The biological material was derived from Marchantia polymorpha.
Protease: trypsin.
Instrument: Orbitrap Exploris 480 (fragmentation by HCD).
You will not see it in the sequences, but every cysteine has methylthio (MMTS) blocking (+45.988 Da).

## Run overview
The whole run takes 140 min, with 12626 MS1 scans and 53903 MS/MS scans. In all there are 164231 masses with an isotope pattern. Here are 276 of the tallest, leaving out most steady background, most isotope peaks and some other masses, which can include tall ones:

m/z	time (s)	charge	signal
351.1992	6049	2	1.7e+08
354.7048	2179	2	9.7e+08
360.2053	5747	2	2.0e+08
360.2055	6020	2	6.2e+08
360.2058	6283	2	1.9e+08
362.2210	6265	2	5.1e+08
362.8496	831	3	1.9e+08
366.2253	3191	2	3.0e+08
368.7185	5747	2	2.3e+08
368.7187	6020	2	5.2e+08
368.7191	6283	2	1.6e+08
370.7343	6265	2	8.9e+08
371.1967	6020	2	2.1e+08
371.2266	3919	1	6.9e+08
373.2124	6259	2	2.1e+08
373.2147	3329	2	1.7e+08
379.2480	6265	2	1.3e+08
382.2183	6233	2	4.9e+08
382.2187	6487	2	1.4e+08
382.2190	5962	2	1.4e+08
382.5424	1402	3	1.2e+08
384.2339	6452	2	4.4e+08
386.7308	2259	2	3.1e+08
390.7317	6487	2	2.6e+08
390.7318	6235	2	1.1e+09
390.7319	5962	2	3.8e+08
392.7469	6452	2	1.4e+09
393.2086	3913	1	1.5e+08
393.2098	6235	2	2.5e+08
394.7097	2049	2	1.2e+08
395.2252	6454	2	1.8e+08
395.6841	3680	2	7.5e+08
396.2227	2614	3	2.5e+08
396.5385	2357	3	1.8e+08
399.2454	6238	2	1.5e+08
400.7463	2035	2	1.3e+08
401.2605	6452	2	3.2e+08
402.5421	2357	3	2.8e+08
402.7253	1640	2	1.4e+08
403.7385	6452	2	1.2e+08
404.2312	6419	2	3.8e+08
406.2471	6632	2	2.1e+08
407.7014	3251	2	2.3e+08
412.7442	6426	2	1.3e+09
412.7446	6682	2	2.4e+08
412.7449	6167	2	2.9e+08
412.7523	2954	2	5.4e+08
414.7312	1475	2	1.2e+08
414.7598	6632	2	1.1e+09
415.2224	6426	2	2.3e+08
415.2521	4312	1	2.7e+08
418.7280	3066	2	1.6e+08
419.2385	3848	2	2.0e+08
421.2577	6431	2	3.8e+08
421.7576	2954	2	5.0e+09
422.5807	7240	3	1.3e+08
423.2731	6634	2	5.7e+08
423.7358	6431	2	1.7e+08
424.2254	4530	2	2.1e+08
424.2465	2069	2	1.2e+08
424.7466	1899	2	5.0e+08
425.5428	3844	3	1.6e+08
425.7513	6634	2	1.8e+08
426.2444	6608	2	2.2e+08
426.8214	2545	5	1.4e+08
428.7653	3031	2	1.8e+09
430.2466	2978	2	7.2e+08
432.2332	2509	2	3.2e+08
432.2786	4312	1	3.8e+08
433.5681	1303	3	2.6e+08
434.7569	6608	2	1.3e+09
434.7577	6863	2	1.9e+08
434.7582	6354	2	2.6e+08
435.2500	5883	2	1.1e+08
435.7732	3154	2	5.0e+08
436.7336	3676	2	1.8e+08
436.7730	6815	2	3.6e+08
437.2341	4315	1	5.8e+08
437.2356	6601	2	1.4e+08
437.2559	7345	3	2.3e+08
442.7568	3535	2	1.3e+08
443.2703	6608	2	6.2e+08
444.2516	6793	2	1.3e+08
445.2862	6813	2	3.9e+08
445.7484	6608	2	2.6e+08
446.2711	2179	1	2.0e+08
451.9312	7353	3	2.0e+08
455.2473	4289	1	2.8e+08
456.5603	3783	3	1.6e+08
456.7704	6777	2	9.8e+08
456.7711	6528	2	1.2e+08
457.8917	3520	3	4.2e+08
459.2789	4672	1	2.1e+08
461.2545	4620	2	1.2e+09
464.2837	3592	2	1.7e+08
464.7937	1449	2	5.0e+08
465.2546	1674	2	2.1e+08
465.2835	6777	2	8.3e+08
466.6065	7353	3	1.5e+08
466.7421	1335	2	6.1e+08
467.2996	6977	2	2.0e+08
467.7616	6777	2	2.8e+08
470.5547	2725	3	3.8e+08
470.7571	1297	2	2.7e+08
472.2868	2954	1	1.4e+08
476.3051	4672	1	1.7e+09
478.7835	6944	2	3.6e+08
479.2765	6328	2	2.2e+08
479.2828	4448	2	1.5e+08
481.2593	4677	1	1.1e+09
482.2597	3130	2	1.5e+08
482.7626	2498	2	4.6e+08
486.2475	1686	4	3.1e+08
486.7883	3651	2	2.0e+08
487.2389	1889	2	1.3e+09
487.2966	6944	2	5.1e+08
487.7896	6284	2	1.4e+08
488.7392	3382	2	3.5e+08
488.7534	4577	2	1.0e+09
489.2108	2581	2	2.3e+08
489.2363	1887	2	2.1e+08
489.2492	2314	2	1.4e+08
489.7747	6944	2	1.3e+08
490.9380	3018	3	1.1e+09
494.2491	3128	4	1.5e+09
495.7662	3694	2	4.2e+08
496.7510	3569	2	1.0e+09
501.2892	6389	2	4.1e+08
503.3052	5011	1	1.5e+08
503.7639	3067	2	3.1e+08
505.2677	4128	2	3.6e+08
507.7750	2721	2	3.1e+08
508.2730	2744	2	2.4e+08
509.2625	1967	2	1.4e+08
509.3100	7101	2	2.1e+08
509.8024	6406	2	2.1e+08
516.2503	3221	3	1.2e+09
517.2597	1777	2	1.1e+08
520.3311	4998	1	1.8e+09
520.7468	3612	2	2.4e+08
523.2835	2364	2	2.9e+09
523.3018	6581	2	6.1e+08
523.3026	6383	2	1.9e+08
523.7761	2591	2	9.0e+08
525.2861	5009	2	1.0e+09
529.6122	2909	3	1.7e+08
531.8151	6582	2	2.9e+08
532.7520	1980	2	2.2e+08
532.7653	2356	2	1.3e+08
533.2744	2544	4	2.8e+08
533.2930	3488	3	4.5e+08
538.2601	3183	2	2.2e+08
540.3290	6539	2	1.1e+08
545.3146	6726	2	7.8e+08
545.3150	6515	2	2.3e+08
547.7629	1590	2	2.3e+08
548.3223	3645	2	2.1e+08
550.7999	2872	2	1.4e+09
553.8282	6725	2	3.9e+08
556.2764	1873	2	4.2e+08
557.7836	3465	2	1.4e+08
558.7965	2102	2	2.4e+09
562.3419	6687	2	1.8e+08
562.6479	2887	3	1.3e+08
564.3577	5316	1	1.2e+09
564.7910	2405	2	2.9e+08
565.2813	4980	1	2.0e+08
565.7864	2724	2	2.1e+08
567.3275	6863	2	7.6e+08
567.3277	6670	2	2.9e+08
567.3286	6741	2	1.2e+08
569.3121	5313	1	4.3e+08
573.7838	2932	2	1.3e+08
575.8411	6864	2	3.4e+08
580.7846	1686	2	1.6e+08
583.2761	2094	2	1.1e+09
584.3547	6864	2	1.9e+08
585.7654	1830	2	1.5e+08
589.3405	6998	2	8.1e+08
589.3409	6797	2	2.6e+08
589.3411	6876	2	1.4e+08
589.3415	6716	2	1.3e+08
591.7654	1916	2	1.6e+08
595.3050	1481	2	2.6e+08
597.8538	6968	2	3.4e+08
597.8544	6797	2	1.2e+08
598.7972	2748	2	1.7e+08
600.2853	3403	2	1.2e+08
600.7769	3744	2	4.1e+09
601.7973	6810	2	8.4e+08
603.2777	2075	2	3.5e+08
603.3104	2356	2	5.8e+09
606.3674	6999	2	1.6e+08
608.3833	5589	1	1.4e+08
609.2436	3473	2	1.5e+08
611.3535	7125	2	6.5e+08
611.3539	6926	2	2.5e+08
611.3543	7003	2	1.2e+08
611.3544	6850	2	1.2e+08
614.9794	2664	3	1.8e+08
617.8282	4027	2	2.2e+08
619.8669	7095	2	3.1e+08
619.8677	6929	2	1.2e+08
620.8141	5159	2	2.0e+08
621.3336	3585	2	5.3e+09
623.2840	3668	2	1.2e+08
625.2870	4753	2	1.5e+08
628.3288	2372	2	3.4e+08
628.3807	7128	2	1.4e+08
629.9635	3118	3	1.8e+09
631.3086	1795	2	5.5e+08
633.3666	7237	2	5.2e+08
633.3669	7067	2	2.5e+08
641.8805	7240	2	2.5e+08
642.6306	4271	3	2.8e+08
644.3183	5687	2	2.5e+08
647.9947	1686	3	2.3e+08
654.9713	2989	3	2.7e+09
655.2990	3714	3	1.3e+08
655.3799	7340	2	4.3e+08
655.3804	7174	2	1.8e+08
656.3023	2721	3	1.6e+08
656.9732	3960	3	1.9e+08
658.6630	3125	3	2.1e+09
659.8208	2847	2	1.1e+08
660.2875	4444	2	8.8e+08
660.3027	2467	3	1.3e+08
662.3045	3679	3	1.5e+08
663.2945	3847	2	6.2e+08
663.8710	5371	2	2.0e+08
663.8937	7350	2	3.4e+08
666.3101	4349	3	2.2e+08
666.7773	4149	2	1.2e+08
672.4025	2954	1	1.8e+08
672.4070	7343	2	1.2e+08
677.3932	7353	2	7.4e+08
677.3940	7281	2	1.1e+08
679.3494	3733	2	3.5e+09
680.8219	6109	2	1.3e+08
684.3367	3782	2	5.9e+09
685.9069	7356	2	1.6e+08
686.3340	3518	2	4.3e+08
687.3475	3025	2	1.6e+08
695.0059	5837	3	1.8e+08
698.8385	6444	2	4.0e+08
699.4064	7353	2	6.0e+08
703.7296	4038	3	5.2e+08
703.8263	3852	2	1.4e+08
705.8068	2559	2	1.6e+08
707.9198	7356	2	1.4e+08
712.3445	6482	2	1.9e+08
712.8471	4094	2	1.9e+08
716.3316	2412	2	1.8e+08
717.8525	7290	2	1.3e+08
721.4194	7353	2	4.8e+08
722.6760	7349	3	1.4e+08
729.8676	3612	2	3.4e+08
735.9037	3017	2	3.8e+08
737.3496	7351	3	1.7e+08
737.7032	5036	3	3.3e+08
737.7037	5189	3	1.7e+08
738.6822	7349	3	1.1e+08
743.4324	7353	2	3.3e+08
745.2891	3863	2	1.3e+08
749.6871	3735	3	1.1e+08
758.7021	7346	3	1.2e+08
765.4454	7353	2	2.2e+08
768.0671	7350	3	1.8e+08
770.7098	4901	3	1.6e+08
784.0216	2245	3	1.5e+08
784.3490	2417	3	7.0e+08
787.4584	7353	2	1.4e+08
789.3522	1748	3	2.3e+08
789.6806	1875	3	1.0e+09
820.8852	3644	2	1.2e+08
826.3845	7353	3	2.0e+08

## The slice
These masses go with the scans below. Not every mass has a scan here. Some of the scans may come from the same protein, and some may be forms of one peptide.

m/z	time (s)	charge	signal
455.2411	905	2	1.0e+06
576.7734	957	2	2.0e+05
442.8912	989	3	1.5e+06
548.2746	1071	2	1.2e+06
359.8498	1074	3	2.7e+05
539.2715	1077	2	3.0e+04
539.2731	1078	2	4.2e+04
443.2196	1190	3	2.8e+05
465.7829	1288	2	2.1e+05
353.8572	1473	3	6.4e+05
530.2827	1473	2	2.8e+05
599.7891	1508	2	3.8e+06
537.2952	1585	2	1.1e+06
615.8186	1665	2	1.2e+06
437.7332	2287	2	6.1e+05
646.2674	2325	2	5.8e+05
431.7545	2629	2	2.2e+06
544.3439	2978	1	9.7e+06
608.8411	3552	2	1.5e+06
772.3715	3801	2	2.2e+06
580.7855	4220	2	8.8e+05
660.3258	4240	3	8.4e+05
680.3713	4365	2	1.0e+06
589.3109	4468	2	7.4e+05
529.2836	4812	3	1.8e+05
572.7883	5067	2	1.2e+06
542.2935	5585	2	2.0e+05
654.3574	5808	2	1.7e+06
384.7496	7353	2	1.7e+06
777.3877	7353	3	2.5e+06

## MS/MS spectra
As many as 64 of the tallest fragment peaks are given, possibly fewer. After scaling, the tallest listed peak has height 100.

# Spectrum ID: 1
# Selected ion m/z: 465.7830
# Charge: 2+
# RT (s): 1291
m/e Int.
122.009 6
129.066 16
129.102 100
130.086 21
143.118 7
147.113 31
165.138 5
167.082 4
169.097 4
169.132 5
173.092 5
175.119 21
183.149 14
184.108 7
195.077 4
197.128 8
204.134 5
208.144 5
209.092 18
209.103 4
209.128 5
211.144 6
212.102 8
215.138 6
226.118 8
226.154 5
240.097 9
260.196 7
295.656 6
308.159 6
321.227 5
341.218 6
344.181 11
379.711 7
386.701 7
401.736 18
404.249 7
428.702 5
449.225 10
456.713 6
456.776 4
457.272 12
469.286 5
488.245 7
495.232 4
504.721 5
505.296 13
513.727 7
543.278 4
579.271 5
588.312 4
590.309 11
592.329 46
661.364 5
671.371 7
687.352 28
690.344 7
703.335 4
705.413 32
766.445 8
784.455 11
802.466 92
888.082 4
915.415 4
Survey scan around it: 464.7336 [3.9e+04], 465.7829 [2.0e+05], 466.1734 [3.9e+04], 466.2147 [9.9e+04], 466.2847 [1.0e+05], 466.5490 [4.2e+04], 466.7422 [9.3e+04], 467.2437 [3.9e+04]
Interpreted peaks: 129.10 y1-H2O; 130.09 y1-NH3; 147.11 y1; 183.15 int PL-CO; 208.14 b2-H2O; 209.13 b2-NH3; 211.14 int PL; 226.15 b2; 260.20 y2; 321.23 b3-H2O; 401.74 y8 2+; 404.25 y4; 456.78 precursor-H2O 2+; 457.27 precursor-NH3 2+; 505.30 y5; 543.28 int PLSTGS; 592.33 y6; 671.37 b7; 705.41 y7; 766.45 b8-H2O; 784.46 b8; 802.47 y8
Peptide: KPLSTGSLK (very strong, 99%)
From: SHSP domain-containing protein (AXG93_4332s1130, A0A176W4U3)

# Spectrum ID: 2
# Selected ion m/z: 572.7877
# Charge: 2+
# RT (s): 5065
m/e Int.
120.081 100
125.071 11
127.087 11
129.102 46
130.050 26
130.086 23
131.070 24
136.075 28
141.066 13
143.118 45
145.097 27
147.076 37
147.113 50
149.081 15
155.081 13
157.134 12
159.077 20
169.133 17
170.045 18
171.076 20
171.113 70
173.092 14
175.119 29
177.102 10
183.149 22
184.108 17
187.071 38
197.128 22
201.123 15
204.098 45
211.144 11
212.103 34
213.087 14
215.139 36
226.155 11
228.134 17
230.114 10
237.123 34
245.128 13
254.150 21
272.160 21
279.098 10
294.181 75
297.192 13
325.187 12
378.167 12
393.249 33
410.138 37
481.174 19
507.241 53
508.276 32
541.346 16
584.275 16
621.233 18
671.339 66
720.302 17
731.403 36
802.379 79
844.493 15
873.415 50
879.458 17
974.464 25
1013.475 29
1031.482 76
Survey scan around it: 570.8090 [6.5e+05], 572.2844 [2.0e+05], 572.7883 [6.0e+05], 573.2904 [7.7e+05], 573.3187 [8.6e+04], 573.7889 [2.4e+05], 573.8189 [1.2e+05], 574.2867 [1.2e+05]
Interpreted peaks: 120.08 imm(F); 129.10 y1-H2O; 130.09 y1-NH3; 136.08 imm(Y); 141.07 int GT-H2O; 143.12 a2; 145.10 int TA-CO; 147.11 y1; 155.08 int TA-H2O; 159.08 int GT; 171.11 b2; 173.09 int TA; 212.10 int GTA-H2O; 230.11 int GTA; 254.15 b3-H2O; 272.16 b3; 279.10 int YD; 294.18 y2; 325.19 b4-H2O; 378.17 int YDV; 393.25 y3; 410.14 int MYD; 481.17 int AMYD; 507.24 y9-H2O 2+; 508.28 y4; 671.34 y5; 802.38 y6; 873.42 y7; 974.46 y8; 1013.48 y9-H2O; 1031.48 y9
Peptide: IGTAMYDVFK (very strong, 99%)
From: Succinate--CoA ligase [ADP-forming] subunit alpha, mitochondrial (AXG93_319s1050, A0A176W4L5)

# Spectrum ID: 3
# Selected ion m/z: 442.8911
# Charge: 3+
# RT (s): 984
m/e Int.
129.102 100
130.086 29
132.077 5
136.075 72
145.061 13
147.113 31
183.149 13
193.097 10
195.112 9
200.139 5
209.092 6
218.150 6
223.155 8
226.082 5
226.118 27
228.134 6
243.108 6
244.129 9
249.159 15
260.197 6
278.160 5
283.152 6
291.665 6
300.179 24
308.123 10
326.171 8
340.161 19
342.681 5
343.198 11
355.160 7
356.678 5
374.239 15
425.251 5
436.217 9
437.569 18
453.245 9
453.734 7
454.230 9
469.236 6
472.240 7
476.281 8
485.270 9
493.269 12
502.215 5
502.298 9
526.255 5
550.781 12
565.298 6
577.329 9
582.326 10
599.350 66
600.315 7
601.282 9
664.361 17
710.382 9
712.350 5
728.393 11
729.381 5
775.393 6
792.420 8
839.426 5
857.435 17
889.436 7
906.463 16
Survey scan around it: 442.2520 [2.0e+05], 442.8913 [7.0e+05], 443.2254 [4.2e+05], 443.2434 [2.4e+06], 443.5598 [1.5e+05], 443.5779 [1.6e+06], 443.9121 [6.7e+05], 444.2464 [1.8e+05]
Interpreted peaks: 129.10 y1-H2O; 130.09 y1-NH3; 136.08 imm(Y); 145.06 b2; 147.11 y1; 308.12 b3; 453.73 y8 2+; 476.28 y4; 577.33 y5; 664.36 y6; 775.39 y7-NH3; 792.42 y7; 889.44 y8-NH3; 906.46 y8
Peptide: SGYINQSTSNKK (very strong, 99%)
From: Small ribosomal subunit protein uS4c (rps4, P06358)
Apparently also in the isolation window: KVDKEEPQNLK, charge 3, m/z 443.24; its peaks: 260.20 y2; 343.20 b3; 374.24 y3; 502.30 y4; 599.35 y5; 728.39 y6; 729.38 b6; 857.44 y7

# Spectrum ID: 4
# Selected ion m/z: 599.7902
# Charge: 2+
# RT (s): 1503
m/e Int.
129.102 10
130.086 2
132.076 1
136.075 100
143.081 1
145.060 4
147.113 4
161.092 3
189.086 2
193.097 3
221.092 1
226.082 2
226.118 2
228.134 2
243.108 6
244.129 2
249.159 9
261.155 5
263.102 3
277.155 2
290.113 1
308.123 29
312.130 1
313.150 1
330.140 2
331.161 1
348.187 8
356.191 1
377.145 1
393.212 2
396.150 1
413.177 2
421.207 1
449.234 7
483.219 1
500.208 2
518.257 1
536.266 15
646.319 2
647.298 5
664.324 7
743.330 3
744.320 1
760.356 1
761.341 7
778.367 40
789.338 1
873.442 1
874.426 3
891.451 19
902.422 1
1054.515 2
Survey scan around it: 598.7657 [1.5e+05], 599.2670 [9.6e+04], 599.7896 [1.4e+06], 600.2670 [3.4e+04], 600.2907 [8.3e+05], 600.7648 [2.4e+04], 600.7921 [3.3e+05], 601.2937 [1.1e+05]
Against scan 3, the neutral mass is about 128.09 Da lighter. Shared peaks include scan 3's b2, b3 and y1. Shifted by that mass: scan 3's y4 to 348.19 (y3 here), y5 to 449.23 (y4 here), y6 to 536.27 (y5 here), y7 to 664.32 (y6 here), y8 to 778.37 (y7 here).
Interpreted peaks: 129.10 y1-H2O; 130.09 y1-NH3; 136.08 imm(Y); 145.06 b2; 147.11 y1; 161.09 int ST-CO; 189.09 int ST; 193.10 int GY-CO; 221.09 int GY; 228.13 int IN; 243.11 int NQ; 244.13 y2-NH3; 249.16 int YI-CO; 261.16 y2; 277.16 int YI; 290.11 b3-H2O; 308.12 b3; 312.13 int NQS-H2O; 330.14 int NQS; 331.16 y3-NH3; 348.19 y3; 356.19 int INQ; 393.21 a4; 421.21 b4; 449.23 y4; 518.26 y5-H2O; 536.27 y5; 646.32 y6-H2O; 647.30 y6-NH3; 664.32 y6; 760.36 y7-H2O; 761.34 y7-NH3; 778.37 y7; 873.44 y8-H2O; 874.43 y8-NH3; 891.45 y8; 1054.52 y9
Peptide: SGYINQSTSNK (very strong, 99%)
From: Small ribosomal subunit protein uS4c (rps4, P06358)

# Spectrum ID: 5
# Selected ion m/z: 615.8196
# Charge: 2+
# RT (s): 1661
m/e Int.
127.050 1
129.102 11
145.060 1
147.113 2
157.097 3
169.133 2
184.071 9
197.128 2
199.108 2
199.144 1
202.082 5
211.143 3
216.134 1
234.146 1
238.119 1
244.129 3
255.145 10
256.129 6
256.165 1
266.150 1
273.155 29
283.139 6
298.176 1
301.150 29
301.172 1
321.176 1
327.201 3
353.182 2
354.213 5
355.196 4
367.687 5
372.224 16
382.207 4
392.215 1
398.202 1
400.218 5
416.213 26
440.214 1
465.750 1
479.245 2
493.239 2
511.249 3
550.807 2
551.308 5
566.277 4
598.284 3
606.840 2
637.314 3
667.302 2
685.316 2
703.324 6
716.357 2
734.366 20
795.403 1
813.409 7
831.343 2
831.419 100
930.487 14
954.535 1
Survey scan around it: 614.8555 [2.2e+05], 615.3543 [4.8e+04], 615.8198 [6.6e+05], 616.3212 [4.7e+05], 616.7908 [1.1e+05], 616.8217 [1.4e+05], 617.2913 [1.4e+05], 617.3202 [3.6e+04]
Interpreted peaks: 127.05 b2-H2O; 129.10 y1-H2O; 145.06 b2; 147.11 y1; 157.10 int GV; 169.13 int VP-CO; 184.07 b3-H2O; 197.13 int VP; 199.14 int VV; 202.08 b3; 216.13 y2-H2O; 234.15 y2; 238.12 int PAS-H2O; 244.13 int SGV; 256.13 int PAS; 256.17 int GVV; 266.15 int PPA; 273.16 a4; 283.14 b4-H2O; 301.15 b4; 321.18 y3; 353.18 int PPAS; 367.69 y8 2+; 372.22 a5; 382.21 b5-H2O; 392.22 y4; 400.22 b5; 416.21 y9 2+; 440.21 int PPASS; 465.75 y10 2+; 479.25 y5; 511.25 int PPASSA; 566.28 y6; 637.31 y7; 716.36 y8-H2O; 734.37 y8; 813.41 y9-H2O; 831.42 y9; 930.49 y10
Peptide: GSGVVPPASSASSK (very strong, 99%)
From: Coatomer subunit beta (AXG93_369s1130, A0A176VSJ2)

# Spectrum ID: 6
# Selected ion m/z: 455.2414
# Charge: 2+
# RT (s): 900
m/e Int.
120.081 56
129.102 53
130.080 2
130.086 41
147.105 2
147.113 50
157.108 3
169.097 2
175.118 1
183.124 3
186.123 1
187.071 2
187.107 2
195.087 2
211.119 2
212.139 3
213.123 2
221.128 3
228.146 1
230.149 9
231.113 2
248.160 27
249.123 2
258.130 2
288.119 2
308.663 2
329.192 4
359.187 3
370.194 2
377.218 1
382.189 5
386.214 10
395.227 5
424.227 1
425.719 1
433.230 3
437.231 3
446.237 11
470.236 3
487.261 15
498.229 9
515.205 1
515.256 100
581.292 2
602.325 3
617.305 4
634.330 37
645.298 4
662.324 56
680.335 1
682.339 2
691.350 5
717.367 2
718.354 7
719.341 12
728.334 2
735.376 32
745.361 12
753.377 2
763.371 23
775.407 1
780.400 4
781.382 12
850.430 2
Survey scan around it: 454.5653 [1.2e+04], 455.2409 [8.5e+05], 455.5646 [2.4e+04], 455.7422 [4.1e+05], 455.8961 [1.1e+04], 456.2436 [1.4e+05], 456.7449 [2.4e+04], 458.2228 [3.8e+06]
Interpreted peaks: 120.08 imm(F); 129.10 y1-H2O; 130.09 y1-NH3; 147.11 y1; 187.07 int GE; 211.12 b2-NH3; 228.15 b2; 230.15 y2-H2O; 248.16 y2; 249.12 b5-H2O 2+; 258.13 b5 2+; 288.12 int TGE; 329.19 b3; 377.22 y3-H2O; 382.19 b7 2+; 386.21 b4; 395.23 y3; 446.24 precursor-H2O 2+; 487.26 a5; 498.23 b5-NH3; 515.26 b5; 581.29 y5; 634.33 a6; 645.30 b6-NH3; 662.32 b6; 682.34 y6; 735.38 a7; 745.36 b7-H2O; 753.38 y7; 763.37 b7
Peptide: RATGEFTK (very strong, 99%)
From: Coatomer subunit beta (AXG93_369s1130, A0A176VSJ2)

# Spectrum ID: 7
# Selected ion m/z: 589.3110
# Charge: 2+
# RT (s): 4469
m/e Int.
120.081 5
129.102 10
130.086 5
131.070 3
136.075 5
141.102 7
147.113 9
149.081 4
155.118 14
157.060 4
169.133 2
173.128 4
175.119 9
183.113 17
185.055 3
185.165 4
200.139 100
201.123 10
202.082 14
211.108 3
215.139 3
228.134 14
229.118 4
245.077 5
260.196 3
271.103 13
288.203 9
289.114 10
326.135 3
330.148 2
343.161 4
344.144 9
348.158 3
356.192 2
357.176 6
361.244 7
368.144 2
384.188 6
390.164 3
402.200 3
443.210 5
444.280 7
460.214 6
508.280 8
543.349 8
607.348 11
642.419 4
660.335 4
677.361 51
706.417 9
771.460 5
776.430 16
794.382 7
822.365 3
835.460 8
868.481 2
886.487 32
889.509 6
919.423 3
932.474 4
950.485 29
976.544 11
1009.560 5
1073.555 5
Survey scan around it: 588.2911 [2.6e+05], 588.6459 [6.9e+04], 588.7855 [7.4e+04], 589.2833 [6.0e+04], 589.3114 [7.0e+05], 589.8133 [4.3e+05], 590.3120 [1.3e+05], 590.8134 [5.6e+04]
Interpreted peaks: 129.10 y1-H2O; 130.09 y1-NH3; 147.11 y1; 200.14 a2; 211.11 b2-NH3; 228.13 b2; 260.20 y2; 326.14 b3-NH3; 330.15 int VM(ox)T-H2O; 343.16 b3; 344.14 int DEV; 348.16 int VM(ox)T; 361.24 y3; 443.21 int DEVV; 444.28 y4-CH4SO; 508.28 y4; 543.35 y5-CH4SO; 607.35 y5; 642.42 y6-CH4SO; 706.42 y6; 771.46 y7-CH4SO; 835.46 y7; 886.49 y8-CH4SO; 932.47 y8-H2O; 950.49 y8
Peptide: NIDEVVM(ox)TLK (very strong, 99%)
From: Coatomer subunit beta (AXG93_369s1130, A0A176VSJ2)

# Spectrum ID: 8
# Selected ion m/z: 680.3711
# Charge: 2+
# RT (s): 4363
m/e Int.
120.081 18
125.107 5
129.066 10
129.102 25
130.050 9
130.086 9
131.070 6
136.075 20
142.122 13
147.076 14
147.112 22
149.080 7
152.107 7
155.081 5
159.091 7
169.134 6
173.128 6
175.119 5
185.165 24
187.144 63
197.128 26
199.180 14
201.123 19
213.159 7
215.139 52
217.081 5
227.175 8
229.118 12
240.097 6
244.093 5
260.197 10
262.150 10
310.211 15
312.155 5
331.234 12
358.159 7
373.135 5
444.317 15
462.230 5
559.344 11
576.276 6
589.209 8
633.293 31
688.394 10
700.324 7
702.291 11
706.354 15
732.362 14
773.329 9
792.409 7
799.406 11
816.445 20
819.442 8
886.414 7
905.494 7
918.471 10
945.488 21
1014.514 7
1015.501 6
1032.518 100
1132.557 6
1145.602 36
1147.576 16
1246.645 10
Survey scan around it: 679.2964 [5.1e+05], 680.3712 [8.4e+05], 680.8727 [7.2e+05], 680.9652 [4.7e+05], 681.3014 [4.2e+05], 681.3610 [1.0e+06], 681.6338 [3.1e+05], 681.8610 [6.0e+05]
Interpreted peaks: 129.10 y1-H2O; 130.09 y1-NH3; 147.11 y1; 173.13 int IS-CO; 187.14 a2; 197.13 b2-H2O; 201.12 int IS; 215.14 b2; 217.08 int SE; 229.12 int DL; 260.20 y2; 310.21 b3-H2O; 331.23 y3; 358.16 int EDL; 373.14 int QED; 444.32 y4; 559.34 y5; 816.45 y7; 945.49 y8; 1014.51 y9-H2O; 1015.50 y9-NH3; 1032.52 y9; 1145.60 y10; 1246.65 y11
Peptide: LTISEQEDLALK (very strong, 99%)
From: ATP-dependent RNA helicase (AXG93_2210s1000, A0A176VZ90)

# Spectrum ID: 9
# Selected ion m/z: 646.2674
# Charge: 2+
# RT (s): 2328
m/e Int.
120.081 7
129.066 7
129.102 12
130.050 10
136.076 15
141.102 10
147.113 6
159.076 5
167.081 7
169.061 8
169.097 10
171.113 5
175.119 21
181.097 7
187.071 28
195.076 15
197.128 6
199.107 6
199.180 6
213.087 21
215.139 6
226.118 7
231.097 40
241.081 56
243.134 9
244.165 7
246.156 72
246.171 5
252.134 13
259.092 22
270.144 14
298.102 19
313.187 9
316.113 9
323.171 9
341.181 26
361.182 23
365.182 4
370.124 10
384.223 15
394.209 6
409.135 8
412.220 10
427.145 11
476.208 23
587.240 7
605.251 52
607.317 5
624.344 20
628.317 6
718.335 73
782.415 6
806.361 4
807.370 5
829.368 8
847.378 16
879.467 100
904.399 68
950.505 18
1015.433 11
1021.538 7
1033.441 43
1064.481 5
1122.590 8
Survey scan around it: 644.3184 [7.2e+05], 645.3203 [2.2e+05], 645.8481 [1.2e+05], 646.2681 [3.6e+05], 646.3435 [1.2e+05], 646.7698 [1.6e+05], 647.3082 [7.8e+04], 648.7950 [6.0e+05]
Interpreted peaks: 159.08 int EG-CO; 169.06 int EG-H2O; 175.12 y1; 187.07 int EG; 215.14 int EL-CO; 231.10 a2; 241.08 b2-H2O; 243.13 int EL; 246.16 y2; 259.09 b2; 298.10 int EEG-H2O; 316.11 int EEG; 361.18 y3; 370.12 b3-H2O; 427.15 b4-H2O; 476.21 y4; 587.24 y5-H2O; 605.25 y5; 718.34 y6; 829.37 y7-H2O; 847.38 y7; 904.40 y8; 1015.43 y9-H2O; 1033.44 y9
Peptide: EEEGELEDDAR (very strong, 99%)
From: Translation initiation factor eIF2B subunit epsilon (Mp_6g16030, A0AAF6BSK2)
Apparently also in the isolation window: APTAAPSAPPSAPR, charge 2, m/z 645.84; its peaks: 169.10 b2; 270.14 b3; 341.18 b4; 412.22 b5; 624.34 y6; 782.42 y8; 879.47 y9; 950.51 y10; 1021.54 y11; 1122.59 y12

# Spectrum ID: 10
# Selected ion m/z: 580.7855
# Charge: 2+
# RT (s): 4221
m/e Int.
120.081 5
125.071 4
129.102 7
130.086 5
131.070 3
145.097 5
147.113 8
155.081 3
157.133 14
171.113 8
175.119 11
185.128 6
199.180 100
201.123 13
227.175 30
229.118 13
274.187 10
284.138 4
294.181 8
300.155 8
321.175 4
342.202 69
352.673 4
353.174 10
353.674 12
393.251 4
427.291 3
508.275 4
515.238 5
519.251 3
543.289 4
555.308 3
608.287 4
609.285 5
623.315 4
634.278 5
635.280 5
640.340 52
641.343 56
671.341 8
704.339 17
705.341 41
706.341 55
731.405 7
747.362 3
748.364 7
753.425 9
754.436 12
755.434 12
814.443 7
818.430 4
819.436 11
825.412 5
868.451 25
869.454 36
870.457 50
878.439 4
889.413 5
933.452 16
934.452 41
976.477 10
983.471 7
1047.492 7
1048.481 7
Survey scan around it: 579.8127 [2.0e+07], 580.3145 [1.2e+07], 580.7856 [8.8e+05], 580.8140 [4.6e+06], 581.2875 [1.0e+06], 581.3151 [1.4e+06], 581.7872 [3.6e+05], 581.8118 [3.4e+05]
Against scan 2, this peptide measures about 16.00 Da heavier. The peaks in common include that scan's b2, y1, y2, y3, y4 and y5. Shifted by that mass: that scan's y7 to 889.41, y9 to 1047.49.
Interpreted peaks: 120.08 imm(F); 129.10 y1-H2O; 130.09 y1-NH3; 147.11 y1; 171.11 b2; 294.18 y2; 393.25 y3; 508.28 y4; 515.24 y9-H2O 2+; 635.28 b6-H2O; 671.34 y5; 825.41 y7-CH4SO; 889.41 y7; 1047.49 y9
Peptide: IGTAM(ox)YDVFK (strong, 90%)
From: Succinate--CoA ligase [ADP-forming] subunit alpha, mitochondrial (AXG93_319s1050, A0A176W4L5)
Apparently also in the isolation window: AIDLIDEAGSR, charge 2, m/z 580.30; its peaks: 175.12 y1; 185.13 b2; 300.16 b3; 519.25 y5; 634.28 y6; 747.36 y7

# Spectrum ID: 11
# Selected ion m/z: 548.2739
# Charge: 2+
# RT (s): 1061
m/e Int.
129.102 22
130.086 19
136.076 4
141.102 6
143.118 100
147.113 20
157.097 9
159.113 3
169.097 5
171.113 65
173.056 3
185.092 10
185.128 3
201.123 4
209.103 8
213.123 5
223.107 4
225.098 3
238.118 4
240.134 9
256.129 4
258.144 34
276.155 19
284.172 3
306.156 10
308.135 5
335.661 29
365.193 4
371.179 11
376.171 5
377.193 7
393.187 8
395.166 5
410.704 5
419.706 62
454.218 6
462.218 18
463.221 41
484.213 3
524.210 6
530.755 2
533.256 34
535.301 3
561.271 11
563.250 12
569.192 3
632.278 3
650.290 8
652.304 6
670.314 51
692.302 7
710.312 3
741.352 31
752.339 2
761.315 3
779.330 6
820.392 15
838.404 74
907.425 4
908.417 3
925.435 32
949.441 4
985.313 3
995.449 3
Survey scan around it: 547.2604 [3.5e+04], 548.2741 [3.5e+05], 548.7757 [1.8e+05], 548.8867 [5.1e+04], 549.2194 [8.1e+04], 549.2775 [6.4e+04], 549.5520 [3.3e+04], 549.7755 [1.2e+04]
Interpreted peaks: 129.10 y1-H2O; 130.09 y1-NH3; 141.10 int PA-CO; 143.12 a2; 147.11 y1; 157.10 int SP-CO; 169.10 int PA; 171.11 b2; 185.09 int SP; 201.12 int LS; 209.10 int AH; 238.12 int SPA-H2O; 240.13 b3-H2O; 256.13 int SPA; 258.14 b3; 276.16 y2; 306.16 int PAH; 335.66 y6 2+; 371.18 y7 2+; 377.19 int PAHA; 393.19 int SPAH; 395.17 int HAGE; 410.70 b9 2+; 419.71 y8 2+; 454.22 y9-H2O 2+; 462.22 y4; 463.22 y9 2+; 533.26 y5; 652.30 y6-H2O; 670.31 y6; 741.35 y7; 820.39 b9; 838.40 y8; 907.43 y9-H2O; 908.42 y9-NH3; 925.44 y9; 949.44 b10
Peptide: GLSPAHAGEEK (very strong, 99%)
From: Phosphate transporter (AXG93_138s1020, A0A176VNG2)

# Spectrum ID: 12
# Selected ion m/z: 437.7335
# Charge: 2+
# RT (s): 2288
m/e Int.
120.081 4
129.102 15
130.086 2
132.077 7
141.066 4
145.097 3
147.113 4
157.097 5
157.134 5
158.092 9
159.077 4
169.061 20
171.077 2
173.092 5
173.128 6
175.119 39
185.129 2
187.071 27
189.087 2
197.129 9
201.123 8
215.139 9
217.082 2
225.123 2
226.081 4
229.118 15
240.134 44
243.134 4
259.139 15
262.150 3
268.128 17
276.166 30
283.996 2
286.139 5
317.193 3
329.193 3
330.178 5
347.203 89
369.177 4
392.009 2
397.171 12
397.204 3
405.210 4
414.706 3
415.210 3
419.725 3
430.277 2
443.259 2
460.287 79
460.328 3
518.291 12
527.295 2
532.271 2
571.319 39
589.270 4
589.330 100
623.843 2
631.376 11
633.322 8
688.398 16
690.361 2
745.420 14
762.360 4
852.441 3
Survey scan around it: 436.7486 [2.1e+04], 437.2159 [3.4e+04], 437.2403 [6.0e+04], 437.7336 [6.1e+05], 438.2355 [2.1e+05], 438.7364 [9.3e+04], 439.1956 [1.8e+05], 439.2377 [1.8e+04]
Interpreted peaks: 129.10 int GV-CO; 145.10 int AT-CO; 157.10 int GV; 157.13 int LA-CO; 158.09 y1-NH3; 159.08 a2; 169.06 b2-H2O; 173.09 int AT; 175.12 y1; 185.13 int LA; 187.07 b2; 201.12 int VE-CO; 215.14 int EL-CO; 225.12 int EL-H2O; 229.12 int VE; 243.13 int EL; 259.14 y2-NH3; 268.13 b3-H2O; 276.17 y2; 286.14 b3; 329.19 y3-H2O; 330.18 y3-NH3; 347.20 y3; 397.17 b4-H2O; 443.26 y4-NH3; 460.29 y4; 571.32 y5-H2O; 589.33 y5; 688.40 y6; 745.42 y7
Peptide: EGVELATR (very strong, 99%)
From: Uncharacterized protein (AXG93_4182s1240, A0A176VHA2)

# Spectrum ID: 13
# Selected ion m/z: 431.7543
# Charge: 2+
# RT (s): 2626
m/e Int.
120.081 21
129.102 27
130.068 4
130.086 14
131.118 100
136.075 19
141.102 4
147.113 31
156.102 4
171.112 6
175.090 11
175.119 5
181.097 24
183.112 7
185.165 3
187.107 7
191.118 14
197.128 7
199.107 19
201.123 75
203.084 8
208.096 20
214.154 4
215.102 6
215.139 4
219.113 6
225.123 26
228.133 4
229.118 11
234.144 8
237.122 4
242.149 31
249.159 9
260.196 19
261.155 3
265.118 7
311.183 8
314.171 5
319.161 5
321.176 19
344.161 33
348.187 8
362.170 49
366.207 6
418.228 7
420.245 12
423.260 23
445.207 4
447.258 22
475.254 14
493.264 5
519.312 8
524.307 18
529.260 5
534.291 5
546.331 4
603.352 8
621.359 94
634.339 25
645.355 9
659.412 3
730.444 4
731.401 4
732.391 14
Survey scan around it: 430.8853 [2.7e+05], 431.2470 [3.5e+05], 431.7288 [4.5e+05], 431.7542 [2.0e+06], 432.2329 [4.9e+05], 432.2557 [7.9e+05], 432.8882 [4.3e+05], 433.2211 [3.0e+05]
Interpreted peaks: 129.10 y1-H2O; 130.09 y1-NH3; 136.08 imm(Y); 147.11 y1; 214.15 a2; 225.12 b2-NH3; 242.15 b2; 260.20 y2; 311.18 y5 2+; 344.16 int PTY-H2O; 362.17 int PTY; 366.21 y6-H2O 2+; 423.26 y3; 475.25 int PTYL; 524.31 y4; 603.35 y5-H2O; 621.36 y5; 731.40 y6-H2O; 732.39 y6-NH3
Peptide: LQPTYLK (strong, 95%)
From: BolA-like protein (AXG93_146s1190, A0A176W7S2)

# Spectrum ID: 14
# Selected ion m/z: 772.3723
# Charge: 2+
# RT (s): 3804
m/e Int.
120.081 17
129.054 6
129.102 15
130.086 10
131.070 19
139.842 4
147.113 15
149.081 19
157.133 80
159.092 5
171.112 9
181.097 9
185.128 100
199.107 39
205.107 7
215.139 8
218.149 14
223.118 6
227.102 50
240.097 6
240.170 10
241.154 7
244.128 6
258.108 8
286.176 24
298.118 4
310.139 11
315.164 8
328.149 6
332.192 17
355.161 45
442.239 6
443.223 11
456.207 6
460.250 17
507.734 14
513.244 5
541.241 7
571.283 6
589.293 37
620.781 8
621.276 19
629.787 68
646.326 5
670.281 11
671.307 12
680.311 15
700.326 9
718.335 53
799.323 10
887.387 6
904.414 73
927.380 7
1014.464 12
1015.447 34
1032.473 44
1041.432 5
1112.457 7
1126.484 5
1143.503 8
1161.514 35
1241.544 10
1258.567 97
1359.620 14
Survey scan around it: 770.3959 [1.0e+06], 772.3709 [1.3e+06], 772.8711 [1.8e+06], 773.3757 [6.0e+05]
Interpreted peaks: 129.10 y1-H2O; 130.09 y1-NH3; 147.11 y1; 157.13 a2; 159.09 imm(W); 171.11 int TP-CO; 181.10 int TP-H2O; 185.13 b2; 199.11 int TP; 215.14 int LT; 218.15 y2; 227.10 int PE; 240.10 int EQ-H2O; 258.11 int EQ; 286.18 b3; 310.14 int TPE-H2O; 315.16 y3-NH3; 328.15 int TPE; 332.19 y3; 355.16 int PEQ; 442.24 y4-H2O; 443.22 y4-NH3; 456.21 int TPEQ; 460.25 y4; 507.73 y8-H2O 2+; 541.24 int PEQW; 571.28 y5-H2O; 589.29 y5; 620.78 y10-H2O 2+; 621.28 y10-NH3 2+; 629.79 y10 2+; 670.28 int PEQWE; 671.31 y11-H2O 2+; 680.31 y11 2+; 700.33 y6-H2O; 718.34 y6; 799.32 int PEQWEE; 887.39 y7-NH3; 904.41 y7; 1014.46 y8-H2O; 1015.45 y8-NH3; 1032.47 y8; 1143.50 y9-H2O; 1161.51 y9; 1241.54 y10-NH3; 1258.57 y10; 1359.62 y11
Peptide: ALTPEQWEEQNAK (very strong, 99%)
From: BolA-like protein (AXG93_146s1190, A0A176W7S2)

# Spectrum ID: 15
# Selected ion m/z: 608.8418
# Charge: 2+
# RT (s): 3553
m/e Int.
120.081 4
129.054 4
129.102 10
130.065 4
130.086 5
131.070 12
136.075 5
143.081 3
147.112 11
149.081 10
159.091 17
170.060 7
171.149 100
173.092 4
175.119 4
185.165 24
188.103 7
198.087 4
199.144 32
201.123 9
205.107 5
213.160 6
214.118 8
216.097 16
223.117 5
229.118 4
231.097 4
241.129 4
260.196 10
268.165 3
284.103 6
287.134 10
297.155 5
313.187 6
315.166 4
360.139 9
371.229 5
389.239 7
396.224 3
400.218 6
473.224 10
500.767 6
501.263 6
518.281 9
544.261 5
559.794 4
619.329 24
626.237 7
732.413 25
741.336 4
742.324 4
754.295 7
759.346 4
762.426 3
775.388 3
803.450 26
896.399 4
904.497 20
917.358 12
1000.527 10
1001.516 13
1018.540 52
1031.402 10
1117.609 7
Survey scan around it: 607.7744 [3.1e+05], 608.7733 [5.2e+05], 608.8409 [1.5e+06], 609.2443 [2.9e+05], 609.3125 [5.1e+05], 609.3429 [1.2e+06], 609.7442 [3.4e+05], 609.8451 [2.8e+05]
Interpreted peaks: 129.10 y1-H2O; 130.09 y1-NH3; 147.11 y1; 171.15 a2; 173.09 int TA; 188.10 int NT-CO; 198.09 int NT-H2O; 199.14 b2; 214.12 int VN; 216.10 int NT; 231.10 int TE; 260.20 y2; 287.13 int NTA; 297.16 int VNT-H2O; 313.19 b3; 315.17 int VNT; 360.14 int TEE; 371.23 y3-H2O; 389.24 y3; 396.22 b4-H2O; 400.22 int NTAL; 473.22 int LTEE; 500.77 y9-H2O 2+; 518.28 y4; 619.33 y5; 732.41 y6; 803.45 y7; 904.50 y8; 1000.53 y9-H2O; 1001.52 y9-NH3; 1018.54 y9; 1117.61 y10
Peptide: VVNTALTEEIK (very strong, 99%)
From: BolA-like protein (AXG93_146s1190, A0A176W7S2)

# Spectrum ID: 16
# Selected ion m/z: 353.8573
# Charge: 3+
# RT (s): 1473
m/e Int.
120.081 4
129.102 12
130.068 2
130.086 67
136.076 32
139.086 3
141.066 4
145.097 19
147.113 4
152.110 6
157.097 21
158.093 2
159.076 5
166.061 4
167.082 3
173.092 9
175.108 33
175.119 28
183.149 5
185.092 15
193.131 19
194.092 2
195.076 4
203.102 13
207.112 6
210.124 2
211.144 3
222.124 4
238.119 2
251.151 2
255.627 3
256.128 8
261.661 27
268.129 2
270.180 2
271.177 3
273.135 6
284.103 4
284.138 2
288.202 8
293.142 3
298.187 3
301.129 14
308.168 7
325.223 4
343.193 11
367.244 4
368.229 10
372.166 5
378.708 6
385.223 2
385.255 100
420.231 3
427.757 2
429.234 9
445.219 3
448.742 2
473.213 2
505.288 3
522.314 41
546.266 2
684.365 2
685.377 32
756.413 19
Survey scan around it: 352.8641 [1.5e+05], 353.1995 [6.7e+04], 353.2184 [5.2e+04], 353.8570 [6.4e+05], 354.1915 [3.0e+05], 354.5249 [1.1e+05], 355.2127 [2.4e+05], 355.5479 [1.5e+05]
Interpreted peaks: 136.08 imm(Y); 145.10 int TA-CO; 158.09 y1-NH3; 173.09 int TA; 175.11 a2; 175.12 y1; 183.15 int PI-CO; 185.09 b2-H2O; 193.13 y3 2+; 203.10 b2; 211.14 int PI; 261.66 y4 2+; 271.18 y2-NH3; 273.14 int YH-CO; 288.20 y2; 301.13 int YH; 343.19 y5 2+; 367.24 y3-H2O; 368.23 y3-NH3; 372.17 int AYH; 378.71 y6 2+; 385.26 y3; 420.23 y7-H2O 2+; 429.23 y7 2+; 473.21 int TAYH; 505.29 y4-NH3; 522.31 y4; 685.38 y5; 756.41 y6
Peptide: TTTAYHPIR (very strong, 99%)
From: THH1/TOM1/TOM3 domain-containing protein (AXG93_1154s1260, A0A176WTR8)

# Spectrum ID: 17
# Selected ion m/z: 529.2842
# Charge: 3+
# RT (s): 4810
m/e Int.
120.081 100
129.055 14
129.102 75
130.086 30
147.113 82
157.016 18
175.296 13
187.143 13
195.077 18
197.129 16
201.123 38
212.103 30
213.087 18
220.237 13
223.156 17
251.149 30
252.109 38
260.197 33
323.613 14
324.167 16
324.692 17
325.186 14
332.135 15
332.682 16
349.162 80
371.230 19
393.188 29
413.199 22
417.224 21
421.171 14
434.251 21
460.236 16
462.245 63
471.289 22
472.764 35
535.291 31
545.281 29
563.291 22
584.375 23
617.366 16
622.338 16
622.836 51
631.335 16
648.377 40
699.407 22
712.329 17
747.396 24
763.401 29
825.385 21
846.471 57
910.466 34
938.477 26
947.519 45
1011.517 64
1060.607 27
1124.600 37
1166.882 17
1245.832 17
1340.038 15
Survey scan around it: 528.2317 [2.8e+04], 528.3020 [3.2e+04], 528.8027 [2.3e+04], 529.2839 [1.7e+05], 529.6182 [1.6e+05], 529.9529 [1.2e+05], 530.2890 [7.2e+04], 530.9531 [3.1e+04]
Interpreted peaks: 120.08 imm(F); 129.10 y1-H2O; 130.09 y1-NH3; 147.11 y1; 260.20 y2; 324.69 y5 2+; 325.19 b3; 349.16 int PNH; 371.23 y3-NH3; 434.25 a4; 462.25 b4; 471.29 y4-CH4SO; 535.29 y4; 563.29 int PNHLT; 584.38 y5-CH4SO; 631.34 y10 2+; 648.38 y5; 699.41 y6-CH4SO; 763.40 y6; 846.47 y7-CH4SO; 910.47 y7; 938.48 b8; 947.52 y8-CH4SO; 1011.52 y8; 1060.61 y9-CH4SO; 1124.60 y9
Peptide: IPNHLTFDLM(ox)QIK (very strong, 99%)
From: Small ribosomal subunit protein uS4c (rps4, P06358)

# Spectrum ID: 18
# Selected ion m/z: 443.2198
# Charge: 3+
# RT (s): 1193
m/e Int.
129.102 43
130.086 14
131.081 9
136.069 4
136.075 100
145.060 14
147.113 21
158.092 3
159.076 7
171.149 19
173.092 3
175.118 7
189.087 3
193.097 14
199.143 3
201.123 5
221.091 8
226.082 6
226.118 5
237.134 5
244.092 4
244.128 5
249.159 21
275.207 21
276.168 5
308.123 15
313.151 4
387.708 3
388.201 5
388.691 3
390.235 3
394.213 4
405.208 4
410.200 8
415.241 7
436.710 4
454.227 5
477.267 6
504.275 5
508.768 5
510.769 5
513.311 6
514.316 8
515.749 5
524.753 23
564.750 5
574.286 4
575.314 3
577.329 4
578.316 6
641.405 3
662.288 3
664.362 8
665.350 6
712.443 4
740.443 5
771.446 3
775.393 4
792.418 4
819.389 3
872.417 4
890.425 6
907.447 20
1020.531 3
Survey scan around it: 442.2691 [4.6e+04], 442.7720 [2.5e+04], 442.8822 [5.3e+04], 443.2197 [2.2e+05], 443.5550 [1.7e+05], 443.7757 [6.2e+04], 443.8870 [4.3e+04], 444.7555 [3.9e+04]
Relative to scan 3, this peptide measures about 0.99 Da heavier. The peaks in common include that scan's b2, b3 and y1. Moved by the same mass, divided by the ion's charge: scan 3's y4 to 477.27, y5 to 578.32, y6 to 665.35, y8 to 907.45, y8 2+ to 454.23.
Interpreted peaks: 129.10 y1-H2O; 130.09 y1-NH3; 136.08 imm(Y); 145.06 b2; 147.11 y1; 189.09 int ST; 193.10 int GY-CO; 221.09 int GY; 244.13 int N(deam)K; 275.21 y2; 308.12 b3; 388.20 y7-H2O 2+; 388.69 y7-NH3 2+; 390.24 y3; 454.23 y8 2+; 477.27 y4; 510.77 y9 2+; 578.32 y5; 665.35 y6; 775.39 y7-H2O; 890.43 y8-NH3; 907.45 y8; 1020.53 y9
Peptide: SGYINQSTSN(deam)KK (strong, 95%)
From: Small ribosomal subunit protein uS4c (rps4, P06358)

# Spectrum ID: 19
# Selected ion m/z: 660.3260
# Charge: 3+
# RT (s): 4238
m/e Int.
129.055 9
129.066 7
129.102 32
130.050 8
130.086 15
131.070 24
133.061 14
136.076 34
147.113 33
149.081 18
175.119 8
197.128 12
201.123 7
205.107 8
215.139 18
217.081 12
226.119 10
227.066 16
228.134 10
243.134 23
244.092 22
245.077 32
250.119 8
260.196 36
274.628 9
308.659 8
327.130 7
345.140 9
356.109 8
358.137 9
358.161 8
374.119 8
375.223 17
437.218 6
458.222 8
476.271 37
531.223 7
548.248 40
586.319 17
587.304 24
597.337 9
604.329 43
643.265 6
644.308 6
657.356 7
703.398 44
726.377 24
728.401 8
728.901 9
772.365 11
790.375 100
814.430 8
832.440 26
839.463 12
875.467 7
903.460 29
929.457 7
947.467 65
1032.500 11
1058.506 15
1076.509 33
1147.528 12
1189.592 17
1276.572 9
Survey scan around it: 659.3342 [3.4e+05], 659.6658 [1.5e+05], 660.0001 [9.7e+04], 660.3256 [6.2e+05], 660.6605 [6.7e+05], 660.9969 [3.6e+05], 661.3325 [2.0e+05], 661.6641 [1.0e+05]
Interpreted peaks: 129.10 y1-H2O; 130.09 y1-NH3; 147.11 y1; 215.14 int LE-CO; 217.08 int TD; 227.07 int ED-H2O; 228.13 int VQ; 243.13 int LE; 245.08 int ED; 260.20 y2; 274.63 b5 2+; 327.13 int QTD-H2O; 345.14 int QTD; 356.11 int EDE-H2O; 358.16 int LED; 374.12 int EDE; 375.22 y3; 458.22 int SQLE; 476.27 y4; 531.22 b5-NH3; 548.25 b5; 586.32 y5-H2O; 587.30 y5-NH3; 597.34 b6-CH4SO; 604.33 y5; 644.31 b6-NH3; 703.40 y6; 726.38 b7-CH4SO; 772.37 b7-H2O; 790.38 b7; 814.43 y7-H2O; 832.44 y7; 839.46 b8-CH4SO; 875.47 a8; 903.46 b8; 929.46 y8-H2O; 947.47 y8; 1032.50 b9; 1058.51 y9-H2O; 1076.51 y9; 1147.53 b10; 1189.59 y10; 1276.57 b11
Peptide: KGM(ox)SQLELEDEVQTDLK (very strong, 99%)
From: Coatomer subunit beta (AXG93_369s1130, A0A176VSJ2)

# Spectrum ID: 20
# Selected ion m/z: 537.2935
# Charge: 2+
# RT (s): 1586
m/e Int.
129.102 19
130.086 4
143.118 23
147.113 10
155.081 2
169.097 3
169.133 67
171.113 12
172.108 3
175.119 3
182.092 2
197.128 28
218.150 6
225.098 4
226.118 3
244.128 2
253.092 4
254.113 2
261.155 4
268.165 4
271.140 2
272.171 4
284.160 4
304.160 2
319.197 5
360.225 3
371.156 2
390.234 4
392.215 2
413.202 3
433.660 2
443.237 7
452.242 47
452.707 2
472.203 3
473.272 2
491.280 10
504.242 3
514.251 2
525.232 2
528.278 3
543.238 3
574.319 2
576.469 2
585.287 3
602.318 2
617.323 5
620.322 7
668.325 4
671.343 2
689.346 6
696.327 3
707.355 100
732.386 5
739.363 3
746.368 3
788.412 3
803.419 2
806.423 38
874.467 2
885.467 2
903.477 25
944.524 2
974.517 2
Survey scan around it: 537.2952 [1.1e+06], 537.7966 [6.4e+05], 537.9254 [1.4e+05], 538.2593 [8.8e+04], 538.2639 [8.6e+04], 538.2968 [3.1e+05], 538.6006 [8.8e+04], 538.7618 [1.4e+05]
Interpreted peaks: 129.10 y1-H2O; 130.09 y1-NH3; 143.12 a2; 147.11 y1; 169.10 int AP; 169.13 int PV-CO; 171.11 b2; 197.13 int PV; 218.15 y2; 226.12 int ATA-H2O; 244.13 int ATA; 268.17 b3; 284.16 int PVS; 319.20 y3; 390.23 y4; 413.20 int PVSE; 443.24 y9-H2O 2+; 452.24 y9 2+; 473.27 y5-H2O; 491.28 y5; 514.25 int PVSET; 585.29 int PVSETA; 602.32 y6-H2O; 620.32 y6; 689.35 y7-H2O; 707.36 y7; 788.41 y8-H2O; 806.42 y8; 885.47 y9-H2O; 903.48 y9; 974.52 y10
Peptide: VAPVSETATAK (very strong, 99%)
From: SHSP domain-containing protein (AXG93_4332s1130, A0A176W4U3)
Apparently also in the isolation window: QAAASAVDVNK, charge 2, m/z 537.28; its peaks: 261.16 y2; 271.14 b3; 360.23 y3; 574.32 y5; 732.39 y7; 803.42 y8; 874.47 y9

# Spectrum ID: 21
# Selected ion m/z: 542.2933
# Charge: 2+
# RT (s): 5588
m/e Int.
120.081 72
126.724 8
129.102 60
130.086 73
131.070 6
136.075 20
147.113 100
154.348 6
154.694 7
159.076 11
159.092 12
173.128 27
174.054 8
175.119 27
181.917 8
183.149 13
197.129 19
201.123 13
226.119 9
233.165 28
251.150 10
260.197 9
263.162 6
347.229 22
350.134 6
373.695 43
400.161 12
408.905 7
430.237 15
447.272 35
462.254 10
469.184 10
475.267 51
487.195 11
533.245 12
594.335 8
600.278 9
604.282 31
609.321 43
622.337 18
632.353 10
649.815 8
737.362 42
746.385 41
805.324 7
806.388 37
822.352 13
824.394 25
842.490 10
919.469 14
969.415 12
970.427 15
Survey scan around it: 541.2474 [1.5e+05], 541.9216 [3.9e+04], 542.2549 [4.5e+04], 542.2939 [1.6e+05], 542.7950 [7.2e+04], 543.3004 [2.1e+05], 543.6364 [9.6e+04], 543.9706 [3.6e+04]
Interpreted peaks: 120.08 imm(F); 129.10 y1-H2O; 130.09 y1-NH3; 147.11 y1; 173.13 int SL-CO; 197.13 a2; 201.12 int SL; 251.15 int LH; 260.20 y2; 347.23 y3; 350.13 int FDS; 373.70 y6 2+; 400.16 int HFD; 430.24 y7 2+; 447.27 a4; 462.25 y4; 475.27 b4; 487.20 int HFDS; 609.32 y5; 622.34 b5; 737.36 b6; 746.39 y6; 806.39 b7-H2O; 824.39 b7; 919.47 b8-H2O
Peptide: (pyro)-QLLHFDSLK (very strong, 99%)
From: Translation initiation factor eIF2B subunit epsilon (Mp_6g16030, A0AAF6BSK2)

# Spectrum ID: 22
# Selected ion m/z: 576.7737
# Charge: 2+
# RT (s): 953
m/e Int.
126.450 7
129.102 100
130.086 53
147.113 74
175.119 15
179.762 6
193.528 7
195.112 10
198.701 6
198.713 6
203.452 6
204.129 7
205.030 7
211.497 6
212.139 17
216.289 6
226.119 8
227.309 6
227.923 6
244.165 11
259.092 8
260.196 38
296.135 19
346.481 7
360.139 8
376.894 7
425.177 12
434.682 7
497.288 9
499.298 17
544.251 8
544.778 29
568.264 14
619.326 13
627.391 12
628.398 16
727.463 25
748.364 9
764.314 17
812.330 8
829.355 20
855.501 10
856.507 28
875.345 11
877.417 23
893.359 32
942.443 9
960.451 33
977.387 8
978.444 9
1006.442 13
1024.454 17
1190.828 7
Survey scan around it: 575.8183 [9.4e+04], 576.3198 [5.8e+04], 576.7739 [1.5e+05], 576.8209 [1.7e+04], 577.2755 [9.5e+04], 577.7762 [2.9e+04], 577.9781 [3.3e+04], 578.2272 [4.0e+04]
Interpreted peaks: 129.10 y1-H2O; 130.09 y1-NH3; 147.11 y1; 212.14 b2-CH4SO; 260.20 y2; 360.14 int EET; 544.78 precursor-CH4SO 2+; 568.26 precursor-NH3 2+; 619.33 y5; 748.36 y6; 764.31 b6; 829.36 b7-CH4SO; 875.35 b7-H2O; 877.42 y7; 893.36 b7; 942.44 b8-CH4SO; 960.45 y8-CH4SO; 978.44 a8; 1006.44 b8; 1024.45 y8
Peptide: KM(ox)EETEEIK (very strong, 99%)
From: ATP-dependent RNA helicase (AXG93_2210s1000, A0A176VZ90)
Apparently also in the isolation window: TGHEVKPGGIR, charge 2, m/z 575.82; its peaks: 175.12 y1; 296.14 b3; 425.18 b4; 499.30 y5; 627.39 y6; 855.50 y8

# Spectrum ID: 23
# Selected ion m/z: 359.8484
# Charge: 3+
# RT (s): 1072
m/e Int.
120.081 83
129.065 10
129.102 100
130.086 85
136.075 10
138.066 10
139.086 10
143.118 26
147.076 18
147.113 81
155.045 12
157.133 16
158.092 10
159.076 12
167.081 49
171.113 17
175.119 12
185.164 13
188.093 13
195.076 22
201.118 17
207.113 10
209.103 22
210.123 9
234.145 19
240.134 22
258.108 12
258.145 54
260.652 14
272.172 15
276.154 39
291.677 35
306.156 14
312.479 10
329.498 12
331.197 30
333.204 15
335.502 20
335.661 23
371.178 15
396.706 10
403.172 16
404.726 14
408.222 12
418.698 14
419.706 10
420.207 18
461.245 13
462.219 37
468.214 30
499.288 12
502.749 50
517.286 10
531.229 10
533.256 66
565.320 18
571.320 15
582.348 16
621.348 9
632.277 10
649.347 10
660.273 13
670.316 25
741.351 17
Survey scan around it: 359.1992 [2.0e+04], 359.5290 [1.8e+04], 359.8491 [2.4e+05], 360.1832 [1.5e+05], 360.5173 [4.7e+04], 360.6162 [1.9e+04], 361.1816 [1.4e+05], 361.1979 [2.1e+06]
Relative to scan 11, the neutral mass is about 18.01 Da lighter. Shared peaks include that scan's y2, y4, y5, y6, y6 2+, y7, y7 2+ and y8 2+. Moved by the same mass: scan 11's b3 to 240.13.
Interpreted peaks: 129.10 y1-H2O; 130.09 y1-NH3; 143.12 a2; 147.11 y1; 171.11 b2; 240.13 b3; 258.11 int AGE; 258.15 y2-H2O; 276.15 y2; 306.16 int PAH; 335.66 y6 2+; 371.18 y7 2+; 408.22 b5; 419.71 y8 2+; 462.22 y4; 533.26 y5; 670.32 y6; 741.35 y7
Peptide: GLS(-h2o)PAHAGEEK (strong, 90%)
From: Phosphate transporter (AXG93_138s1020, A0A176VNG2)

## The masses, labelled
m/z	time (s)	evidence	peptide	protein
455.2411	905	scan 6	RATGEFTK	Coatomer subunit beta (A0A176VSJ2)
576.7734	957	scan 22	KM(ox)EETEEIK	ATP-dependent RNA helicase (A0A176VZ90)
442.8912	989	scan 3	SGYINQSTSNKK	rps4
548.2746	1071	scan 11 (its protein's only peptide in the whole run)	GLSPAHAGEEK	Phosphate transporter (A0A176VNG2) (rests on one peptide)
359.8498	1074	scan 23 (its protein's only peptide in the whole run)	GLS(-h2o)PAHAGEEK	Phosphate transporter (A0A176VNG2) (rests on one peptide)
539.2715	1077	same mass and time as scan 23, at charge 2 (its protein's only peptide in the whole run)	GLS(-h2o)PAHAGEEK	Phosphate transporter (A0A176VNG2) (rests on one peptide)
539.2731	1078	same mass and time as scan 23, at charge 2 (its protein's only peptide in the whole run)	GLS(-h2o)PAHAGEEK	Phosphate transporter (A0A176VNG2) (rests on one peptide)
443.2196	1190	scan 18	SGYINQSTSN(deam)KK	rps4
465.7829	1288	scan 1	KPLSTGSLK	SHSP domain-containing protein (A0A176W4U3)
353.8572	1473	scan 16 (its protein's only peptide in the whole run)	TTTAYHPIR	THH1/TOM1/TOM3 domain-containing protein (A0A176WTR8) (rests on one peptide)
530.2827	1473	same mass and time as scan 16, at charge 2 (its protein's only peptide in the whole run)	TTTAYHPIR	THH1/TOM1/TOM3 domain-containing protein (A0A176WTR8) (rests on one peptide)
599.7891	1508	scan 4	SGYINQSTSNK	rps4
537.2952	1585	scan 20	VAPVSETATAK	SHSP domain-containing protein (A0A176W4U3)
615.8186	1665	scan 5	GSGVVPPASSASSK	Coatomer subunit beta (A0A176VSJ2)
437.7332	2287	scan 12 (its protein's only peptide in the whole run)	EGVELATR	Uncharacterized protein (A0A176VHA2) (rests on one peptide)
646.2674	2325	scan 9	EEEGELEDDAR	Translation initiation factor eIF2B subunit epsilon (A0AAF6BSK2)
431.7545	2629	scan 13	LQPTYLK	BolA-like protein (A0A176W7S2)
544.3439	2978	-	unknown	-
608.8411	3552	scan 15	VVNTALTEEIK	BolA-like protein (A0A176W7S2)
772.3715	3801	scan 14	ALTPEQWEEQNAK	BolA-like protein (A0A176W7S2)
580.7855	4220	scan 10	IGTAM(ox)YDVFK	Succinate--CoA ligase [ADP-forming] subunit alpha, mitochondrial (A0A176W4L5)
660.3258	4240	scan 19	KGM(ox)SQLELEDEVQTDLK	Coatomer subunit beta (A0A176VSJ2)
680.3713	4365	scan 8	LTISEQEDLALK	ATP-dependent RNA helicase (A0A176VZ90)
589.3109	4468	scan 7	NIDEVVM(ox)TLK	Coatomer subunit beta (A0A176VSJ2)
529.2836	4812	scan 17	IPNHLTFDLM(ox)QIK	rps4
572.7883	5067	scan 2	IGTAMYDVFK	Succinate--CoA ligase [ADP-forming] subunit alpha, mitochondrial (A0A176W4L5)
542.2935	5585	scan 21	(pyro)-QLLHFDSLK	Translation initiation factor eIF2B subunit epsilon (A0AAF6BSK2)
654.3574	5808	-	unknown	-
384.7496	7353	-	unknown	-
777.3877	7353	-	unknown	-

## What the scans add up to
- Scans 1 and 20: 2 peptides of SHSP domain-containing protein (AXG93_4332s1130, A0A176W4U3). These scans cover residues 109-119 and 136-144 of its 433 residues.
- Scans 3, 4, 17 and 18: 3 peptides of Small ribosomal subunit protein uS4c (rps4, P06358). These scans cover residues 30-41 and 161-173 of its 202 residues.
- Scans 5, 6, 7 and 19: 4 peptides of Coatomer subunit beta (AXG93_369s1130, A0A176VSJ2). These scans cover residues 348-357, 505-518 and 689-713 of its 953 residues.
- Scans 8 and 22: 2 peptides of ATP-dependent RNA helicase (AXG93_2210s1000, A0A176VZ90). These scans cover residues 45-53 and 836-847 of its 856 residues.
- Scans 9 and 21: 2 peptides of Translation initiation factor eIF2B subunit epsilon (Mp_6g16030, A0AAF6BSK2). These scans cover residues 190-198 and 535-545 of its 745 residues.
- Scans 13, 14 and 15: 3 peptides of BolA-like protein (AXG93_146s1190, A0A176W7S2). These scans cover residues 16-22, 54-64 and 74-86 of its 91 residues.